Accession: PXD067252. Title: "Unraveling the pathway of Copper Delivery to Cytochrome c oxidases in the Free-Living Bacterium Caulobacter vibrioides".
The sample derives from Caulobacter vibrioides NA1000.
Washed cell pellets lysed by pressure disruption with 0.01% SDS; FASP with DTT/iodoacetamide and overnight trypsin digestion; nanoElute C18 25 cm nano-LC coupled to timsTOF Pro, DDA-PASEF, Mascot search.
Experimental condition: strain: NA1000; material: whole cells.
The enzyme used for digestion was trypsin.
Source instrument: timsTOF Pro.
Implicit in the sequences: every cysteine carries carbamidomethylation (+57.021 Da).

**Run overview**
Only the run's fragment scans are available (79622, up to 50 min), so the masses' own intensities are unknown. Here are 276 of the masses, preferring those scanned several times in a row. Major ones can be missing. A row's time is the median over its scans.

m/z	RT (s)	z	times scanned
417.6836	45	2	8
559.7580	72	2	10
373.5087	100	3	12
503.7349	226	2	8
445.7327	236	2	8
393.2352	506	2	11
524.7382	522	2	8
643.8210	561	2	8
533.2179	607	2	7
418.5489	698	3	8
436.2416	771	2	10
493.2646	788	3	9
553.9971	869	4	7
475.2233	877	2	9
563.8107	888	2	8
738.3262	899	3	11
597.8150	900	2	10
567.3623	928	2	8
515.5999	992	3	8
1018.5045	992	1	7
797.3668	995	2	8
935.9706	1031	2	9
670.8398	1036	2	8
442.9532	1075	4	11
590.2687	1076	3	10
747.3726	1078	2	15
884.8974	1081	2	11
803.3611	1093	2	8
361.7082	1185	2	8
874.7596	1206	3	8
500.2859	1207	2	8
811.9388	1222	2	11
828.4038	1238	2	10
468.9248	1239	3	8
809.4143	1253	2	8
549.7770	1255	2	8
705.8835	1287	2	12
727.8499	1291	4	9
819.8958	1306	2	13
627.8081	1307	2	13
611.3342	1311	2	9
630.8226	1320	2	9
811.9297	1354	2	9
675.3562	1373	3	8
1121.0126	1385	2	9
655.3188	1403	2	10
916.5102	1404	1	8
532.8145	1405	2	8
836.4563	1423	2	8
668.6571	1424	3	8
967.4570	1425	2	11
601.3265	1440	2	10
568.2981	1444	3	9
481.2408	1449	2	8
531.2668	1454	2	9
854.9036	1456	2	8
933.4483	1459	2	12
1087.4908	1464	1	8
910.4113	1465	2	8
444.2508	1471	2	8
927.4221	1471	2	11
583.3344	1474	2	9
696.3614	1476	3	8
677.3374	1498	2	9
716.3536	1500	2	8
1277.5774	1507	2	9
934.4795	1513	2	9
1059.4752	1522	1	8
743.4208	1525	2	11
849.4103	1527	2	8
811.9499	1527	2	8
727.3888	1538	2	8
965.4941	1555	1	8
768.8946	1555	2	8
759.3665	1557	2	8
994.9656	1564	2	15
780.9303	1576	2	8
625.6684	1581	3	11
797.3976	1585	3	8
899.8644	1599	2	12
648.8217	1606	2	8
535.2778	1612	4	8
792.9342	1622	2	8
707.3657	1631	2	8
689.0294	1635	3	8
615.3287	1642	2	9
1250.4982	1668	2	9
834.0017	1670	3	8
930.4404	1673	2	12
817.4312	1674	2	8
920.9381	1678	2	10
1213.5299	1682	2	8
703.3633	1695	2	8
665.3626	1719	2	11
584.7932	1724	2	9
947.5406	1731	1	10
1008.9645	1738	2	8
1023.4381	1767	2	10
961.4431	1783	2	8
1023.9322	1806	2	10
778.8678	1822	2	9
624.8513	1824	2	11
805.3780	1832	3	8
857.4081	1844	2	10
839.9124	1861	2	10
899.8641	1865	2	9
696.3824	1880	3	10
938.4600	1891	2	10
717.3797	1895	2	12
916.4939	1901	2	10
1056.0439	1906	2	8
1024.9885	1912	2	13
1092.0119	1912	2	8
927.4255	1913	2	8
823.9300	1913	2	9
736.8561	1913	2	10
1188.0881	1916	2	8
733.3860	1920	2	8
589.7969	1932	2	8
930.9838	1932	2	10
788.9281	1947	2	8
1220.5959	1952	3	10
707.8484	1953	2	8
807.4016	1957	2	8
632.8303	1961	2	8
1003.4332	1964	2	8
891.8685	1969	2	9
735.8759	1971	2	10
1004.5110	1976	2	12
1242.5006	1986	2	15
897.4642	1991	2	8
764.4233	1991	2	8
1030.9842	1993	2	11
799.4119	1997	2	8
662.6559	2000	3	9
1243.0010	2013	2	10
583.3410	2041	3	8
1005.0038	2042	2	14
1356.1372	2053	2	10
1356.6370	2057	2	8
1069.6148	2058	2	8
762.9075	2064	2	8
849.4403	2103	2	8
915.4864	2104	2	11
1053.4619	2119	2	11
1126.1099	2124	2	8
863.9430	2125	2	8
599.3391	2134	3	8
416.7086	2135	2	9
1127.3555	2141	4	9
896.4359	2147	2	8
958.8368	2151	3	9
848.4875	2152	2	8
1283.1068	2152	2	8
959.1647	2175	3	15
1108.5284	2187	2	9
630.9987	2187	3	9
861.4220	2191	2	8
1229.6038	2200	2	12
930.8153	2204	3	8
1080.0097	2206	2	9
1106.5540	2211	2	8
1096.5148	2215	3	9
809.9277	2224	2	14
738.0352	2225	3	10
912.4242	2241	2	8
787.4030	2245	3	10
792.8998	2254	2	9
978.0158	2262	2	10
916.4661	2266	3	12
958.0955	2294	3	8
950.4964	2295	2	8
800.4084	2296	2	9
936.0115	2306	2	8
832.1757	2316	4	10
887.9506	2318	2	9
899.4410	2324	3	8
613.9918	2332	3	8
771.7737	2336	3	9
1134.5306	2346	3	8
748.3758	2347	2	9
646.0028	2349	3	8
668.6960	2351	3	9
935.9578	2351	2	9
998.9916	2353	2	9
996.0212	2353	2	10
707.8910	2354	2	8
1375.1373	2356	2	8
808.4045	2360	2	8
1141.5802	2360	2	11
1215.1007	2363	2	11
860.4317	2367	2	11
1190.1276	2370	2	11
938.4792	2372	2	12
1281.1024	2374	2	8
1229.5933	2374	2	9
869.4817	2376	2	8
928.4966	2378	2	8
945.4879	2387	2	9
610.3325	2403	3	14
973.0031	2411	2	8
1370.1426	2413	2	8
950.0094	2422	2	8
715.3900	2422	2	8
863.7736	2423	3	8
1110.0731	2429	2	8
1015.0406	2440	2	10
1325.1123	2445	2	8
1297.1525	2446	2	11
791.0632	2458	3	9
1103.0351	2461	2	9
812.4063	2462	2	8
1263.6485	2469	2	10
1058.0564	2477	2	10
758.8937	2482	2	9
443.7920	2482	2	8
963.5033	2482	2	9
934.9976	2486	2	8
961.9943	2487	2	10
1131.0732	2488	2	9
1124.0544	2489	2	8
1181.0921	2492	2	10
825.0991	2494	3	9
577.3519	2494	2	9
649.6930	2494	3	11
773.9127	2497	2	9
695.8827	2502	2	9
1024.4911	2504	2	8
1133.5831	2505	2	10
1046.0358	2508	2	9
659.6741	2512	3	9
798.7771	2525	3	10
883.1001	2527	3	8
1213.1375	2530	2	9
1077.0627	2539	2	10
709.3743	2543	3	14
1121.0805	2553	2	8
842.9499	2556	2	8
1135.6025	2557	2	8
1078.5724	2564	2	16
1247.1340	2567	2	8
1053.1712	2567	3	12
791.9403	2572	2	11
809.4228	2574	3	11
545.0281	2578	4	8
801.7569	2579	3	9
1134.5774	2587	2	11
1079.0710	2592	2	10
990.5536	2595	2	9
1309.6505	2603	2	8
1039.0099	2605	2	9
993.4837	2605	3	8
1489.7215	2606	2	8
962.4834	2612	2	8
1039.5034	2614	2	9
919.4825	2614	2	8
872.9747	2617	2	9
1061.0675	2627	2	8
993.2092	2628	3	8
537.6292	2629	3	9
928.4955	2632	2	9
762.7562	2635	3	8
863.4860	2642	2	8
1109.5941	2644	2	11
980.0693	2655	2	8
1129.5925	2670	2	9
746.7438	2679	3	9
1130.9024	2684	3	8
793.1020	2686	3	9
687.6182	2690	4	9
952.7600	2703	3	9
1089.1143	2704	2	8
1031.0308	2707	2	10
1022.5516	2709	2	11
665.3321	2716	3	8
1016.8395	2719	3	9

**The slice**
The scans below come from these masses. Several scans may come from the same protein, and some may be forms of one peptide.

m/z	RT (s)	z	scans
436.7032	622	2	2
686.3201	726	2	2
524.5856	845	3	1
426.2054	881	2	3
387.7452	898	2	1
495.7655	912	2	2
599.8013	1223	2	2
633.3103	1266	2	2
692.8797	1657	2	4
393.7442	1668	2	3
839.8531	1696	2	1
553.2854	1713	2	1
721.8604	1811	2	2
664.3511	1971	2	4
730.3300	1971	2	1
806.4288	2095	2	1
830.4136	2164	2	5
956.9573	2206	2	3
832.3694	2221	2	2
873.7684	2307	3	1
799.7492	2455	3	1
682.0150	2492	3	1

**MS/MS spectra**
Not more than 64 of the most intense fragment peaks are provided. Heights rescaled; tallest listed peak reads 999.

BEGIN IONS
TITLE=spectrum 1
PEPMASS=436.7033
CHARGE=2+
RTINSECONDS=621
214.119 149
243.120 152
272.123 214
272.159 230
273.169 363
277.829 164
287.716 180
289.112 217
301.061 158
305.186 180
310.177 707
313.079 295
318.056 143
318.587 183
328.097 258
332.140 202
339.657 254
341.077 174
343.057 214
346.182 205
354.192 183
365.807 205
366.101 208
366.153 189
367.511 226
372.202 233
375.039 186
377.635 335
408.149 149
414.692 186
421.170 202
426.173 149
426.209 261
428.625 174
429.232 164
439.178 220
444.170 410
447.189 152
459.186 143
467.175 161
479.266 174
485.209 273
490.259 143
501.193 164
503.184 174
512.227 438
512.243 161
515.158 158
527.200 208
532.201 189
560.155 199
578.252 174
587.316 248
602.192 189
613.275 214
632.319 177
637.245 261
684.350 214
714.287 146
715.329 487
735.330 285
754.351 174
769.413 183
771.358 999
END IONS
Match: TGTTSDYK - 98%
Source protein: Multimodular transpeptidase-transglycosylase PbpX (pbpX, A0A0H3C6C5)
Assignments: 771.358 [y7], 310.177 [y2], 512.227 [y4], 613.275 [y5]

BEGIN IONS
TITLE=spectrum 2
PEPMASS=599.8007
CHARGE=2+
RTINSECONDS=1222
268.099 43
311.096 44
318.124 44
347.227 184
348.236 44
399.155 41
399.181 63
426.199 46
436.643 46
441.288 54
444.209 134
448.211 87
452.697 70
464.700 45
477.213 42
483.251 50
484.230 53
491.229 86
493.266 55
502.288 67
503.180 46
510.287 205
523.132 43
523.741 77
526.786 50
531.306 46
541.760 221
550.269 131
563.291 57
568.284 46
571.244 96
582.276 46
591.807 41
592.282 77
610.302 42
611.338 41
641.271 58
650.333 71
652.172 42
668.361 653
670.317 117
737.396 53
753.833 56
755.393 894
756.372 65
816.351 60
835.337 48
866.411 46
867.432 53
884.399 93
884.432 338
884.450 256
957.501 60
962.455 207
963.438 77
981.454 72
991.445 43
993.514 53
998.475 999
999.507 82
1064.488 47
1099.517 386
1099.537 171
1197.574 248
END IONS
Match: VTNESGTYSLK - 99%
Source protein: Flagellar hook protein FlgE (flgE, P35806)
Assignments: 998.475 [y9], 755.393 [y7], 668.361 [y6], 1099.517 [y10], 884.432 [y8], 541.760 [y10-NH3^2], 510.287 [y4], 347.227 [y3], 444.209 [b4], 550.269 [y10^2], 571.244 [b6-NH3], 491.229 [y9-NH3^2], 981.454 [y9-NH3], 493.266 [y4-NH3], 835.337 [b8-NH3], 426.199 [b4-H2O], 866.411 [y8-H2O], 611.338 [y5]

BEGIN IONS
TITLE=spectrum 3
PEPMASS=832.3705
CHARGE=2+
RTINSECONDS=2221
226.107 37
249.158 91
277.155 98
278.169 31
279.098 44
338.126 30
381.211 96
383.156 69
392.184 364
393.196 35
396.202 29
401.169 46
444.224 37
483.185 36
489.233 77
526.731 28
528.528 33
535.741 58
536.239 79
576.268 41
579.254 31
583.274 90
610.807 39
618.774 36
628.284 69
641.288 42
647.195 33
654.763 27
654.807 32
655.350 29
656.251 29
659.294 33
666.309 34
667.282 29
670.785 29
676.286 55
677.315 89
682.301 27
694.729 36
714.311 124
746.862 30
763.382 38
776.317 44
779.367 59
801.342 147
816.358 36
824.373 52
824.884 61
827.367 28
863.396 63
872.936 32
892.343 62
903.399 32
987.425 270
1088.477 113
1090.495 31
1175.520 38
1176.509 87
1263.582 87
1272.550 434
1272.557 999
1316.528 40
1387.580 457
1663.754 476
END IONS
Match: LYDPSTWSMSDYAK - 99%
Source protein: Flagellar hook protein FlgE (flgE, P35806)
Assignments: 1272.557 [y11], 1387.580 [y12], 392.184 [b3], 987.425 [y8], 801.342 [y7], 714.311 [y6], 1088.477 [y9], 277.155 [b2], 381.211 [y3], 249.158 [a2], 583.274 [y5], 677.315 [b6], 489.233 [b4], 863.396 [b7], 535.741 [y9-H2O^2], 401.169 [y7^2], 279.098 [internal YD], 576.268 [b5], 1175.520 [y10], 659.294 [b6-H2O], 579.254 [y10-H2O^2]

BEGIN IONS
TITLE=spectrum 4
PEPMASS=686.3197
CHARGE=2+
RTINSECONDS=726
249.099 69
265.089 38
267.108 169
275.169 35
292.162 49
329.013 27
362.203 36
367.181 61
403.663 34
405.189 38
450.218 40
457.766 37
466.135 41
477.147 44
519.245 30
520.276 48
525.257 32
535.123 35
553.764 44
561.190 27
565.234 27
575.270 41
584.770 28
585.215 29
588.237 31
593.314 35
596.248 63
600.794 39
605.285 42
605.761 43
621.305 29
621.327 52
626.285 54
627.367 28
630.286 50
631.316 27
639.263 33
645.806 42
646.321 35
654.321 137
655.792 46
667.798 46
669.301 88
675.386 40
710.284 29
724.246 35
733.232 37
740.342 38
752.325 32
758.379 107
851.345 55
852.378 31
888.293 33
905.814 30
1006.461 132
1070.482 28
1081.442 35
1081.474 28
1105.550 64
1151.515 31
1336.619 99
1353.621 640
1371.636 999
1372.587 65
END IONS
Match: EHVTM(+15.99)HTGTASGK - 99%
Source protein: Acyl-[acyl-carrier-protein]--UDP-N-acetylglucosamine O-acyltransferase (lpxA, B8GWR1)
Assignments: 1371.636 [precursor], 267.108 [b2], 654.321 [precursor-CH4SO^2], 1006.461 [y10], 758.379 [y8], 249.099 [b2-H2O], 596.248 [b5-H2O], 621.327 [y7], 520.276 [y6], 362.203 [y4], 852.378 [b7], 1081.474 [b10]

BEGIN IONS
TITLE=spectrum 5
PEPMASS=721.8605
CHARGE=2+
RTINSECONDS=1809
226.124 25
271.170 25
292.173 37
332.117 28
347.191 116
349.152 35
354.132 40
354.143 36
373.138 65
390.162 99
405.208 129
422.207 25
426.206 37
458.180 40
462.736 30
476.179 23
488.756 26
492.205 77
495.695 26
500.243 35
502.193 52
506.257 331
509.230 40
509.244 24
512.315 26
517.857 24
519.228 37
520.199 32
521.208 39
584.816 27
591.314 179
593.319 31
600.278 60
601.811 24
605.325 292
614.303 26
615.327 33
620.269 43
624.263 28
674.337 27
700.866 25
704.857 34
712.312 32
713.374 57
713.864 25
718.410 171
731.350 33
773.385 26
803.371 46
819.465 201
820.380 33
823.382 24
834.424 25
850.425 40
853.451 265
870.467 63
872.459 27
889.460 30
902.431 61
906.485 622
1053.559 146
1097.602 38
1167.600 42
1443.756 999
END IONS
Match: STSNFSTLVTSGNK - 99%
Source protein: Flagellar hook protein FlgE (flgE, P35806)
Assignments: 906.485 [y9], 506.257 [y5], 605.325 [y6], 718.410 [y7], 1053.559 [y10], 405.208 [y4], 390.162 [b4], 373.138 [b4-NH3], 1167.600 [y11], 349.152 [internal SNF], 820.380 [b8-H2O], 520.199 [b5-NH3], 889.460 [y9-NH3], 624.263 [b6]

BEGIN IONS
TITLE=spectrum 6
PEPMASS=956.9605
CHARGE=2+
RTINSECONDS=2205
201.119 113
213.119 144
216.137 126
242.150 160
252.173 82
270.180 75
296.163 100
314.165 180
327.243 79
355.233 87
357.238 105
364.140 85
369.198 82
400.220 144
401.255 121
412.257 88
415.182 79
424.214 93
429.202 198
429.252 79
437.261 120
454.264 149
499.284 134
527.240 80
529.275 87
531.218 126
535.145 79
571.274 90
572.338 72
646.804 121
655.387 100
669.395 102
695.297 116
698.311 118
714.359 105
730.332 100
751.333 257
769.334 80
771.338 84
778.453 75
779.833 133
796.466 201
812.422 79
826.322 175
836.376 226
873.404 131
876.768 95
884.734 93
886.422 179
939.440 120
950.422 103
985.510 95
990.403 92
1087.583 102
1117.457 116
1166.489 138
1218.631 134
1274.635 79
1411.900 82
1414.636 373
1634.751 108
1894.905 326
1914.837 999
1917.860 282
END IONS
Match: AAVIGSPSLQYMNQM(+15.99)MR - 50%; alternatively AAVIGSPSLQYMNQMM(+15.99)R - 40%
Source protein: Multimodular transpeptidase-transglycosylase PbpX (pbpX, A0A0H3C6C5)
Assignments, taking the likeliest candidate: 1414.636 [y11], 751.333 [y12^2], 836.376 [y14^2], 796.466 [b9], 826.322 [y6], 242.150 [b3], 499.284 [b6], 1218.631 [b12], 779.833 [y13^2], 695.297 [y5], 1117.457 [y8], 1087.583 [b11], 412.257 [b5], 355.233 [b4], 771.338 [y13-NH3^2], 270.180 [internal VIG], 778.453 [b9-H2O]

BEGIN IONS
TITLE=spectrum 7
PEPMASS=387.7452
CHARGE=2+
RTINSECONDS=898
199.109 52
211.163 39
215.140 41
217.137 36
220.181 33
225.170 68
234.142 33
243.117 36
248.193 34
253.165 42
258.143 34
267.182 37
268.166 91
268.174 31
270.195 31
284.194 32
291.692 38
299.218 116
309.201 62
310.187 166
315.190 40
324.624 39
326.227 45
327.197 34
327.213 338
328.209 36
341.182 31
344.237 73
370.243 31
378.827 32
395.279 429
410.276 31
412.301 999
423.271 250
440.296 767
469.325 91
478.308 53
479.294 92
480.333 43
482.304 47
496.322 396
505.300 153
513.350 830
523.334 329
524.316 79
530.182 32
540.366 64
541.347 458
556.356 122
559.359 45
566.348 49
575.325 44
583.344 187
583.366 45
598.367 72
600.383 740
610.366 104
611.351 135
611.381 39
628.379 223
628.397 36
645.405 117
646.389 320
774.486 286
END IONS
Match: RLGITSK - 98%
Source protein: Multimodular transpeptidase-transglycosylase PbpX (pbpX, A0A0H3C6C5)
Assignments: 412.301 [a4], 513.350 [a5], 440.296 [b4], 600.383 [y6-H2O], 541.347 [b5], 327.213 [b3], 523.334 [b5-H2O], 774.486 [precursor], 423.271 [b4-NH3], 628.379 [b6], 310.187 [b3-NH3], 505.300 [y5], 611.351 [b6-NH3], 299.218 [a3], 610.366 [b6-H2O], 524.316 [b5-NH3], 309.201 [b3-H2O], 253.165 [b2-NH3], 215.140 [internal IT], 234.142 [y2], 270.195 [b2]

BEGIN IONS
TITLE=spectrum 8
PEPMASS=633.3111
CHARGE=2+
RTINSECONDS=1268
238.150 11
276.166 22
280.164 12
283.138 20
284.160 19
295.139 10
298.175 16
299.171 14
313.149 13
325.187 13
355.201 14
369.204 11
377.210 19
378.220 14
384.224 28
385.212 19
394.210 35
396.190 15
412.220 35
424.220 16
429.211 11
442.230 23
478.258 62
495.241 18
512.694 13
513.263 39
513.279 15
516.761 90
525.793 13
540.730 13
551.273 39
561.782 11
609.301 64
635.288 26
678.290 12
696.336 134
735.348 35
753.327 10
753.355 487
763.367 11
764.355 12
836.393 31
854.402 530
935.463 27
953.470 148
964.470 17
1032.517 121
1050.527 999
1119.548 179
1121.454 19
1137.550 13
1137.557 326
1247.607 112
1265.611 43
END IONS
Match: GASPVTGSMTTTR - 99%
Source protein: Flagellar hook protein FlgE (flgE, P35806)
Assignments: 1050.527 [y10], 854.402 [y8], 753.355 [y7], 1137.557 [y11], 1119.548 [y11-H2O], 953.470 [y9], 696.336 [y6], 1032.517 [y10-H2O], 516.761 [y10-H2O^2], 609.301 [y5], 478.258 [y4], 1265.611 [precursor], 513.263 [b6], 412.220 [b5], 735.348 [y7-H2O], 394.210 [b5-H2O], 836.393 [y8-H2O], 384.224 [a5], 935.463 [y9-H2O], 442.230 [internal PVTGS], 276.166 [y2], 284.160 [internal SPV], 377.210 [y3], 298.175 [internal PVT], 313.149 [b4], 280.164 [internal PVT-H2O], 295.139 [b4-H2O]

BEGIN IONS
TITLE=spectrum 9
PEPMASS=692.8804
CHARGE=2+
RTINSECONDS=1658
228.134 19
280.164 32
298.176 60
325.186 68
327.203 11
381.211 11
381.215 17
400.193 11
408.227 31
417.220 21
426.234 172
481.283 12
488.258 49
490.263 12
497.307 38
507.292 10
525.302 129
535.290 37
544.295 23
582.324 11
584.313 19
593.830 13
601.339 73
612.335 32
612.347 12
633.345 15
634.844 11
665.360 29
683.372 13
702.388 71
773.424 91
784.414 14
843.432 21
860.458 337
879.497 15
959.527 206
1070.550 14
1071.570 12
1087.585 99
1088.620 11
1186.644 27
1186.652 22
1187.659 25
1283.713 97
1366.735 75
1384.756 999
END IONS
Match: TPVQVSATLANQR - 99%
Source protein: Multimodular transpeptidase-transglycosylase PbpX (pbpX, A0A0H3C6C5)
Assignments: 1384.756 [precursor], 860.458 [y8], 959.527 [y9], 426.234 [b4], 525.302 [b5], 1087.585 [y10], 1283.713 [y12], 773.424 [y7], 601.339 [y5], 702.388 [y6], 325.186 [internal PVQ], 298.176 [b3], 488.258 [y4], 497.307 [a5], 535.290 [y10-H2O^2], 280.164 [b3-H2O], 612.335 [b6], 408.227 [b4-H2O], 665.360 [b7-H2O], 1187.659 [y11 M+1], 544.295 [y10^2], 1186.652 [y11], 843.432 [y8-NH3], 417.220 [y3], 228.134 [internal VQ], 584.313 [y5-NH3], 633.345 [y12-H2O^2], 879.497 [b9-H2O], 784.414 [b8], 1070.550 [y10-NH3], 593.830 [y11^2], 683.372 [b7], 400.193 [y3-NH3], 582.324 [internal PVQVSA], 327.203 [internal VQV], 507.292 [b5-H2O]

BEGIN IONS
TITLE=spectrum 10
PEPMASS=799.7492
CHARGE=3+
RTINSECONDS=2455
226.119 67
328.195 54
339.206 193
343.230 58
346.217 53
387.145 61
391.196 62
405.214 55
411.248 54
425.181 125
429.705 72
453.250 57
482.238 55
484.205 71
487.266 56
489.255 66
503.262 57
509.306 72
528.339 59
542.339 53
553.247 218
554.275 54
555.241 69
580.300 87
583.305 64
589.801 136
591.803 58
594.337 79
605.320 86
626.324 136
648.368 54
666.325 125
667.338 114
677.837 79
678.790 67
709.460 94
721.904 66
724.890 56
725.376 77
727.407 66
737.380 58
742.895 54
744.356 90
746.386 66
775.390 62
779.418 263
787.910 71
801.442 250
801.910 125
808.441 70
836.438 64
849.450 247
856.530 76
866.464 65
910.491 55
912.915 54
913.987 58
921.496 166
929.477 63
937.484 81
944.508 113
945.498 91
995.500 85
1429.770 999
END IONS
Match: YFNKPANQLTIGEAALLAGMM(+15.99)K - 45%; alternatively YFNKPANQLTIGEAALLAGM(+15.99)MK - 45%
Source protein: Multimodular transpeptidase-transglycosylase PbpX (pbpX, A0A0H3C6C5)
Assignments, taking the likeliest candidate: 779.418 [y7], 553.247 [y5], 921.496 [y9], 666.325 [y6], 425.181 [b3], 580.300 [b10-H2O^2], 866.464 [b16^2], 913.987 [b17-H2O^2], 482.238 [b8^2], 554.275 [y11^2]

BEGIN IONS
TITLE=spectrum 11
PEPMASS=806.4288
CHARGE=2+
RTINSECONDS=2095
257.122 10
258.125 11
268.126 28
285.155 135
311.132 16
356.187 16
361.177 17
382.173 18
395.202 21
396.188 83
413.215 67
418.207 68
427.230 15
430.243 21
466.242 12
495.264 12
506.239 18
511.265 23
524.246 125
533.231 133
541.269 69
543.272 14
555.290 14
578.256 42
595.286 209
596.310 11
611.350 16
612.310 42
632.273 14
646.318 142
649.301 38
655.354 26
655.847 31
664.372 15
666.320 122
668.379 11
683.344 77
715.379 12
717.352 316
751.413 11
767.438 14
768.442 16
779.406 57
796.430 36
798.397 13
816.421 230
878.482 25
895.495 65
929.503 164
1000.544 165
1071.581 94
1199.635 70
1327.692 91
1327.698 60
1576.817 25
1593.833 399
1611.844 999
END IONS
Match: QGVQQAALVAIDGEGR - 99%
Source protein: Multimodular transpeptidase-transglycosylase PbpX (pbpX, A0A0H3C6C5)
Assignments: 1611.844 [precursor], 717.352 [y7], 816.421 [y8], 595.286 [b6-NH3], 1000.544 [y10], 929.503 [y9], 646.318 [y6], 285.155 [b3], 533.231 [y5], 524.246 [b5-NH3], 666.320 [b7-NH3], 1071.581 [y11], 396.188 [b4-NH3], 683.344 [b7], 1199.635 [y12], 541.269 [b5], 418.207 [y4], 413.215 [b4], 895.495 [b9], 1327.698 [y13], 779.406 [b8-NH3], 612.310 [b6], 796.430 [b8], 655.847 [y13-NH3^2], 268.126 [b3-NH3], 655.354 [y13-H2O^2], 878.482 [b9-NH3], 395.202 [b4-H2O], 361.177 [y3], 427.230 [internal VQQA], 798.397 [y8-H2O], 257.122 [internal QQ]

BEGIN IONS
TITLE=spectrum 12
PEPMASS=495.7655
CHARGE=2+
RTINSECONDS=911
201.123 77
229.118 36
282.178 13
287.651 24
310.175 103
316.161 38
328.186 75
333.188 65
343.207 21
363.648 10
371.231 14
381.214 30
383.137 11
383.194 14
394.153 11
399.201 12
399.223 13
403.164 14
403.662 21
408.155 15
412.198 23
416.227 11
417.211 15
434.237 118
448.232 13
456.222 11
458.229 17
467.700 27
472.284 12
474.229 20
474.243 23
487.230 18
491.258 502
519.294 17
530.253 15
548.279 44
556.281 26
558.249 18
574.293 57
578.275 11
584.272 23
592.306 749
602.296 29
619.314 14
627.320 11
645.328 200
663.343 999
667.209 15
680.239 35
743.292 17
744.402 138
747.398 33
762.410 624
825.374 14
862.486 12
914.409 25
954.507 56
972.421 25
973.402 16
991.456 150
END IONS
Match: EVVATGTGTR - 99%
Source protein: Multimodular transpeptidase-transglycosylase PbpX (pbpX, A0A0H3C6C5)
Assignments: 663.343 [y7], 592.306 [y6], 762.410 [y8], 491.258 [y5], 645.328 [y7-H2O], 744.402 [y8-H2O], 434.237 [y4], 310.175 [b3-H2O], 201.123 [a2], 328.186 [b3], 333.188 [y3], 574.293 [y6-H2O], 316.161 [y3-NH3], 229.118 [b2], 381.214 [b4-H2O], 287.651 [y6-H2O^2], 474.229 [y5-NH3], 417.211 [y4-NH3], 371.231 [a4], 399.223 [b4], 416.227 [y4-H2O]

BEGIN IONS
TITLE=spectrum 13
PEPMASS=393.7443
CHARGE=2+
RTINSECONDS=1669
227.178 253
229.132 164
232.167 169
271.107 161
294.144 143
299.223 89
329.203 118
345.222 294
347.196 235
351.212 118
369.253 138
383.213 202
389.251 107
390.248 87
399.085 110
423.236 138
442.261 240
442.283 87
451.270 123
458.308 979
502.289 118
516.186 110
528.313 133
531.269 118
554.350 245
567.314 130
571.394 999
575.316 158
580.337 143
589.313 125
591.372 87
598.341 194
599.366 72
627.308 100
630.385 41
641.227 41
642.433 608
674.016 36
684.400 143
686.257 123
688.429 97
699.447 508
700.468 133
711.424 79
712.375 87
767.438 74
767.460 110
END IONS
Match: SGALLAVR - 99%
Source protein: Multimodular transpeptidase-transglycosylase PbpX (pbpX, A0A0H3C6C5)
Assignments: 571.394 [y5], 458.308 [y4], 642.433 [y6], 699.447 [y7], 345.222 [y3], 442.261 [b5]

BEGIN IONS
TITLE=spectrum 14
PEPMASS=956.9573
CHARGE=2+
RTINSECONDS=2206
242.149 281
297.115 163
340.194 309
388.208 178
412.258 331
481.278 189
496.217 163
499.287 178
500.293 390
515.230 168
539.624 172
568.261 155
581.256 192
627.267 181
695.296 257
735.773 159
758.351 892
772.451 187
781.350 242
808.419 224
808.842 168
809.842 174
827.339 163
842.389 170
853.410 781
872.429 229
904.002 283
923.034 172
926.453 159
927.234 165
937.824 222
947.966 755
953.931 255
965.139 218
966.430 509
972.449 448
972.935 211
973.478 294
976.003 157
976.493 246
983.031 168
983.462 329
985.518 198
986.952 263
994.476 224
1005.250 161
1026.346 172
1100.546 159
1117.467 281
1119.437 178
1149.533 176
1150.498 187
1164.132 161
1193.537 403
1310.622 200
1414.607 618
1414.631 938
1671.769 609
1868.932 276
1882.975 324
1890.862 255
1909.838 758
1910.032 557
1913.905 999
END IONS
Match: AAVIGSPSLQYMNQM(+15.99)MR - 45%; alternatively AAVIGSPSLQYMNQMM(+15.99)R - 40%
Source protein: Multimodular transpeptidase-transglycosylase PbpX (pbpX, A0A0H3C6C5)
Assignments, taking the likeliest candidate: 1414.631 [y11], 947.966 [precursor-H2O^2], 1671.769 [y14], 412.258 [b5], 242.149 [b3], 1117.467 [y8], 695.296 [y5], 581.256 [y4], 481.278 [b6-H2O], 499.287 [b6]

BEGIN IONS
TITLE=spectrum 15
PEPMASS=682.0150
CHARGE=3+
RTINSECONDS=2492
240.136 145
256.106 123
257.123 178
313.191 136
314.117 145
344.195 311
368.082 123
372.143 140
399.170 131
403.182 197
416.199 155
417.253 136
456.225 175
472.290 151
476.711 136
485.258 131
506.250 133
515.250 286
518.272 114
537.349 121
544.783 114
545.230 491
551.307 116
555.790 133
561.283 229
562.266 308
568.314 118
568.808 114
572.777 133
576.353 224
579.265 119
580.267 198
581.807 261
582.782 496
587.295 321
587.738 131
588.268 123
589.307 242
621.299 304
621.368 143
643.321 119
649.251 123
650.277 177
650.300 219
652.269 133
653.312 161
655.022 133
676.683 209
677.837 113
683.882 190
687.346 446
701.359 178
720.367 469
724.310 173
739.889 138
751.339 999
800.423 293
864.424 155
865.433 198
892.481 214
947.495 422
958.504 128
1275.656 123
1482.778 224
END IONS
Match: QAGSAFKPFVFLTAM(+15.99)EAGR - 99%
Source protein: Multimodular transpeptidase-transglycosylase PbpX (pbpX, A0A0H3C6C5)
Assignments: 751.339 [y7], 545.230 [b6-NH3], 687.346 [y7-CH4SO], 947.495 [y9-CH4SO], 344.195 [internal PFV], 562.266 [b6], 800.423 [y8-CH4SO], 581.807 [b11-H2O^2], 1482.778 [y13], 650.300 [y6], 257.123 [b3], 864.424 [y8], 472.290 [internal KPFV], 506.250 [y9^2], 555.790 [y10^2], 958.504 [y18^2], 579.265 [y5], 677.837 [y12^2]

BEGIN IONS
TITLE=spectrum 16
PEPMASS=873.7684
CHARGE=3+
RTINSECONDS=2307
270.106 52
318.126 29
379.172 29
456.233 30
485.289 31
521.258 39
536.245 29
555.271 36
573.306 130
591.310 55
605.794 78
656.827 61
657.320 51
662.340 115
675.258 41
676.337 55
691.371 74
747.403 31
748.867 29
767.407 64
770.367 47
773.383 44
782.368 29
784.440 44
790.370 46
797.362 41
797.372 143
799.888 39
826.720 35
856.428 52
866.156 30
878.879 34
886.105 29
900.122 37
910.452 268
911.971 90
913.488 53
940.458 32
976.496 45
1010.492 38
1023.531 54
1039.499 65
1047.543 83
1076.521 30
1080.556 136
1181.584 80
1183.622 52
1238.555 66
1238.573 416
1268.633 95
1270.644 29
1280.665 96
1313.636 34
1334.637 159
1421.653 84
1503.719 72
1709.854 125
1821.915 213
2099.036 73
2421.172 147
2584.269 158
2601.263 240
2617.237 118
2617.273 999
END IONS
Match: AKPGDLANNGN(+0.98)GQISTGIIEFTTDGK - 30%; alternatively AKPGDLANNGNGQ(+0.98)ISTGIIEFTTDGK - 30%; alternatively AKPGDLANN(+0.98)GNGQISTGIIEFTTDGK - 30%
Source protein: Flagellar hook protein FlgE (flgE, P35806)
Assignments, taking the likeliest candidate: 1238.573 [b13], 910.452 [y8], 1334.637 [b14-NH3], 797.372 [y7], 1080.556 [y10], 1709.854 [b18], 1268.633 [y12], 911.971 [b19^2], 1421.653 [b15-NH3], 1181.584 [y11], 691.371 [y13^2], 2099.036 [b21], 767.407 [b8], 676.337 [b14^2], 591.310 [y11^2], 1023.531 [y9], 770.367 [b16^2], 790.370 [b17-NH3^2], 976.496 [b20^2], 521.258 [y5], 1010.492 [y20-H2O^2]

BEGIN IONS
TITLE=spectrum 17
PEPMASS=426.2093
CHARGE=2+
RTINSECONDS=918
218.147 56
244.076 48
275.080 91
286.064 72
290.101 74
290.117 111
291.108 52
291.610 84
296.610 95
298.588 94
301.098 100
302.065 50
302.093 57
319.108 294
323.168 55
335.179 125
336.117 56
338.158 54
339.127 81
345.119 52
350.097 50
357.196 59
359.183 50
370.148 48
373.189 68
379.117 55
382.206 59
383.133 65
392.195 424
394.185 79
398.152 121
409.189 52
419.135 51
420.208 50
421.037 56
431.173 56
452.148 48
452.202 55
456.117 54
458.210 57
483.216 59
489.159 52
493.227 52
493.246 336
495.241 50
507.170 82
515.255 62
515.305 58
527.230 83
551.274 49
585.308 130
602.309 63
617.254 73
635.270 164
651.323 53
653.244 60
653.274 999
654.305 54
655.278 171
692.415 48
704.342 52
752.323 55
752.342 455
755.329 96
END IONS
Match: VVCTGMGK - 99%
Source protein: Arabinose-5-phosphate isomerase (CCNA_02346, A0A0H3CA79)
Assignments: 653.274 [y6], 752.342 [y7], 392.195 [y4], 493.246 [y5], 319.108 [internal CTG], 635.270 [y6-H2O], 335.179 [y3], 290.117 [internal TGM], 301.098 [internal CTG-H2O]

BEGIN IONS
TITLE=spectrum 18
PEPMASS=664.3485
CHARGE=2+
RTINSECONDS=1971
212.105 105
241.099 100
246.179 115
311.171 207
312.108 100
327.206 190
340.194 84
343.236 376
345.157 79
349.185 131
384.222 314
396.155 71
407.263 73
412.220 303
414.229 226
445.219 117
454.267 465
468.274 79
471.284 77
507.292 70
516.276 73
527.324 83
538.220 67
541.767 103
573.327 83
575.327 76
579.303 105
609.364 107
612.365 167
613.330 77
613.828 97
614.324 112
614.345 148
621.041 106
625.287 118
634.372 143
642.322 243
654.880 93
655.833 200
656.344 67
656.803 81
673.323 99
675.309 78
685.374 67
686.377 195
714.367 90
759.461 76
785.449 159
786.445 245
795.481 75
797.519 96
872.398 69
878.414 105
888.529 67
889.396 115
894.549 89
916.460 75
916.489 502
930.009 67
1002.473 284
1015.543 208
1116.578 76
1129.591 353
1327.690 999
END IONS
Match: TPNVMVVDEPVK - 99%
Source protein: Multimodular transpeptidase-transglycosylase PbpX (pbpX, A0A0H3C6C5)
Assignments: 1327.690 [precursor], 916.489 [y8], 454.267 [y4-H2O], 343.236 [y3], 1129.591 [y10], 384.222 [y7-H2O^2], 412.220 [b4], 642.322 [b6], 1015.543 [y9], 311.171 [internal PNV], 655.833 [precursor-NH3^2], 686.377 [y6], 785.449 [y7], 246.179 [y2], 614.324 [y11^2 M+1], 613.828 [y11^2], 345.157 [internal NVM]

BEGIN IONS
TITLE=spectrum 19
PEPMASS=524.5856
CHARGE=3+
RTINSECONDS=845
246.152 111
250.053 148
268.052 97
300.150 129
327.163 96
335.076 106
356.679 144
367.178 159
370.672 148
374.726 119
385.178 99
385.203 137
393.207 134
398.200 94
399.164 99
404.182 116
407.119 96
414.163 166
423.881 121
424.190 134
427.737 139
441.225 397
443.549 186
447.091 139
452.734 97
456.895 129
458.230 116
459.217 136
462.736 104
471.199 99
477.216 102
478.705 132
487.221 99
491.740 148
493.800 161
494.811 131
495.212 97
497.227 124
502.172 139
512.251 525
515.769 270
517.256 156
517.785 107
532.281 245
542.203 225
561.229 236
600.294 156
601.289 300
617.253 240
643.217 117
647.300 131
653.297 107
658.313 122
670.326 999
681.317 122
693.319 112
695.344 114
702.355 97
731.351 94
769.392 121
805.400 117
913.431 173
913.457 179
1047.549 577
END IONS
Match: VSGQTADGSVASAHER - 90%
Source protein: Protein-glutamine gamma-glutamyltransferase-like C-terminal domain-containing protein (CCNA_03887, A0A0H3IA71)
Assignments: 670.326 [y6], 512.251 [y4], 441.225 [y3], 913.457 [y9], 385.203 [y7^2], 424.190 [y3-NH3], 300.150 [y5^2], 769.392 [y7], 693.319 [y14^2], 653.297 [y6-NH3]

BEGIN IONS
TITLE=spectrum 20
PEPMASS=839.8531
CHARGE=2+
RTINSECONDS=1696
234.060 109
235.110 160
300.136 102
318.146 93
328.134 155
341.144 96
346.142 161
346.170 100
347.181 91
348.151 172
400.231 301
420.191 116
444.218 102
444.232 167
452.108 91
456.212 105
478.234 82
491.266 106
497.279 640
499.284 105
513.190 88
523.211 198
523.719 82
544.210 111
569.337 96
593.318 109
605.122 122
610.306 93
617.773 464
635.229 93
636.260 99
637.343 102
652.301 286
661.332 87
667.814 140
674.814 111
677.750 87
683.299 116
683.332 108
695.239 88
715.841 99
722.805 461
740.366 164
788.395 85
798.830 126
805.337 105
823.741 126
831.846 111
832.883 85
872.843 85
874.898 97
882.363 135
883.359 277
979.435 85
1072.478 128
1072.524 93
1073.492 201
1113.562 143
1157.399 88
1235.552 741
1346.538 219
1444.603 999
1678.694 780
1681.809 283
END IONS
Match: AYVGGADYN(+0.98)DSQFDR - 25%
Source protein: Multimodular transpeptidase-transglycosylase PbpX (pbpX, A0A0H3C6C5), if the peptide is right
Assignments: 1444.603 [y13], 1678.694 [precursor], 722.805 [y13^2], 652.301 [y5], 523.211 [y8^2], 235.110 [b2], 882.363 [y7], 420.191 [y3-NH3]

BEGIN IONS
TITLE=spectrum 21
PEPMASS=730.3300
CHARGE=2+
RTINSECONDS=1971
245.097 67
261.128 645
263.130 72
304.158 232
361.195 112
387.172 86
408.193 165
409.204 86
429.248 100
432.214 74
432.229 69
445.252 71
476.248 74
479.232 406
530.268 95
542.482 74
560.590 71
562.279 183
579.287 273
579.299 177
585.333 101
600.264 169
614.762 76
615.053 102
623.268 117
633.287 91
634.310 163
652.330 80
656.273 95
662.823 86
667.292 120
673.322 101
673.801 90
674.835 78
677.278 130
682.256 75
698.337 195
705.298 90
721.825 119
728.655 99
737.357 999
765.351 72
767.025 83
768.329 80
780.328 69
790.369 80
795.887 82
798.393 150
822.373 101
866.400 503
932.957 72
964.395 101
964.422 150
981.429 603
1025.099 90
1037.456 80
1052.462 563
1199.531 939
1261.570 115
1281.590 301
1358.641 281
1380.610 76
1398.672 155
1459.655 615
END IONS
Match: LM(+15.99)FADEGTFQER - 99%
Source protein: Acyl-[acyl-carrier-protein]--UDP-N-acetylglucosamine O-acyltransferase (lpxA, B8GWR1)
Assignments: 737.357 [y6], 1199.531 [y10], 261.128 [b2], 1459.655 [precursor], 981.429 [y8], 1052.462 [y9], 866.400 [y7], 479.232 [b4], 579.287 [y4], 304.158 [y2], 600.264 [y10^2], 408.193 [b3], 721.825 [precursor-NH3^2], 964.395 [y8-NH3], 673.801 [y11^2], 705.298 [b6-H2O], 432.214 [y3], 780.328 [b7]

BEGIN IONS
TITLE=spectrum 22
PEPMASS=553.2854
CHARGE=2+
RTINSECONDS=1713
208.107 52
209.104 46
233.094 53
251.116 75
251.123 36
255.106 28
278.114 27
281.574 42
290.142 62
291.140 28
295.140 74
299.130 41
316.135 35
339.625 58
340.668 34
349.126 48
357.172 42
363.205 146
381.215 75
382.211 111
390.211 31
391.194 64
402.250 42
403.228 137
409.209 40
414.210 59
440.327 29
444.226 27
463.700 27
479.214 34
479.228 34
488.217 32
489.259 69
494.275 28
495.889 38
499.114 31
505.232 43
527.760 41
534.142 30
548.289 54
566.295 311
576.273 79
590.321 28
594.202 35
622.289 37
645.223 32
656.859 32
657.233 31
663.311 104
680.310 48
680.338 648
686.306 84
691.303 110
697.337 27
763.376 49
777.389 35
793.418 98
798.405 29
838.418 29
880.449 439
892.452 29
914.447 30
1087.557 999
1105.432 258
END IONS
Match: QPSINYLDR - 99%
Source protein: Multimodular transpeptidase-transglycosylase PbpX (pbpX, A0A0H3C6C5)
Assignments: 680.338 [y5], 880.449 [y7], 566.295 [y4], 403.228 [y3], 663.311 [y5-NH3], 793.418 [y6], 686.306 [b6-NH3], 295.140 [b3-H2O], 489.259 [y8^2], 391.194 [internal INY], 290.142 [y2], 548.289 [y4-H2O], 208.107 [b2-H2O], 409.209 [b4-NH3], 340.668 [y5^2], 798.405 [b7-H2O]

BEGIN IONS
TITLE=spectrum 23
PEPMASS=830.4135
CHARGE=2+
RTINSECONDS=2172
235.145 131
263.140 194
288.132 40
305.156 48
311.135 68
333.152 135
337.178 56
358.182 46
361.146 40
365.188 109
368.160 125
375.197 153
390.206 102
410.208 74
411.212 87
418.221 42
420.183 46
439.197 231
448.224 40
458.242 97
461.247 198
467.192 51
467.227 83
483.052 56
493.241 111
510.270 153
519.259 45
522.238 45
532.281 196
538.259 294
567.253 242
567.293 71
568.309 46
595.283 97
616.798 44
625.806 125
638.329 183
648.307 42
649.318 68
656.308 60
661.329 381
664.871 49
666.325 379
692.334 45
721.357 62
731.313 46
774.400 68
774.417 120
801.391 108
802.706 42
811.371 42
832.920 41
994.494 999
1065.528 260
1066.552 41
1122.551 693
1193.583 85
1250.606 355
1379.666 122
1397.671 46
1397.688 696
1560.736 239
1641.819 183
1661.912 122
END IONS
Match: VYFGAGAYGIEAASQR - 99%
Source protein: Multimodular transpeptidase-transglycosylase PbpX (pbpX, A0A0H3C6C5)
Assignments: 994.494 [y9], 1397.688 [y14], 1122.551 [y11], 661.329 [y6], 666.325 [b7], 1250.606 [y13], 538.259 [b5], 1065.528 [y10], 1560.736 [y15], 439.197 [internal YFGA], 461.247 [y4], 532.281 [y5], 263.140 [b2], 638.329 [a7], 510.270 [a5], 333.152 [internal FGAG], 235.145 [a2], 625.806 [y13^2], 368.160 [internal YFG], 1379.666 [y14-H2O], 774.417 [y7], 390.206 [y3], 595.283 [b6], 1193.583 [y12], 467.227 [b4], 410.208 [b3], 567.293 [a6], 616.798 [y13-H2O^2], 811.371 [b8-H2O], 648.307 [b7-H2O]

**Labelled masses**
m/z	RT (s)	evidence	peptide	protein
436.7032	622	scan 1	TGTTSDYK	pbpX
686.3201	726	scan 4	EHVTM(+15.99)HTGTASGK	lpxA
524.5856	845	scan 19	VSGQTADGSVASAHER	Protein-glutamine gamma-glutamyltransferase-like C-terminal domain-containing protein (A0A0H3IA71)
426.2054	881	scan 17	VVCTGMGK	Arabinose-5-phosphate isomerase (A0A0H3CA79)
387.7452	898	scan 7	RLGITSK	pbpX
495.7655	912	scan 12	EVVATGTGTR	pbpX
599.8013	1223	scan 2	VTNESGTYSLK	flgE
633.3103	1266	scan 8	GASPVTGSMTTTR	flgE
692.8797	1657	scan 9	TPVQVSATLANQR	pbpX
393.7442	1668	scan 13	SGALLAVR	pbpX
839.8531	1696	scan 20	AYVGGADYN(+0.98)DSQFDR (only a guess)	pbpX, if the peptide is right
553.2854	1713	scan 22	QPSINYLDR	pbpX
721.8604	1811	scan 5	STSNFSTLVTSGNK	flgE
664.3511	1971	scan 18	TPNVMVVDEPVK	pbpX
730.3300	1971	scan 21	LM(+15.99)FADEGTFQER	lpxA
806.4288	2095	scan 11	QGVQQAALVAIDGEGR	pbpX
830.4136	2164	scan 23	VYFGAGAYGIEAASQR	pbpX
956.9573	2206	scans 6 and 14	AAVIGSPSLQYMNQM(+15.99)MR (site uncertain)	pbpX
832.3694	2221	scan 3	LYDPSTWSMSDYAK	flgE
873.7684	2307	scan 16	AKPGDLANNGN(+0.98)GQISTGIIEFTTDGK (site uncertain)	flgE
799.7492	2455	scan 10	YFNKPANQLTIGEAALLAGMM(+15.99)K (site uncertain)	pbpX
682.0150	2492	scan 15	QAGSAFKPFVFLTAM(+15.99)EAGR	pbpX

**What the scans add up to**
- Scans 1, 6, 7, 9, 10, 11, 12, 13, 14, 15, 18, 22 and 23: 12 peptides of Multimodular transpeptidase-transglycosylase PbpX (pbpX, A0A0H3C6C5). These scans cover residues 60-76, 182-219, 261-273, 324-339, 363-393, 442-448, 508-534 and 546-553 of its 653 residues. Scan 20 may belong here too.
- Scans 2, 3, 5, 8 and 16: 5 peptides of Flagellar hook protein FlgE (flgE, P35806). These scans cover residues 39-52, 265-277, 308-321, 366-391 and 523-533 of its 591 residues.
- Scans 4 and 21: 2 peptides of Acyl-[acyl-carrier-protein]--UDP-N-acetylglucosamine O-acyltransferase (lpxA, B8GWR1). These scans cover residues 89-101 and 216-227 of its 263 residues.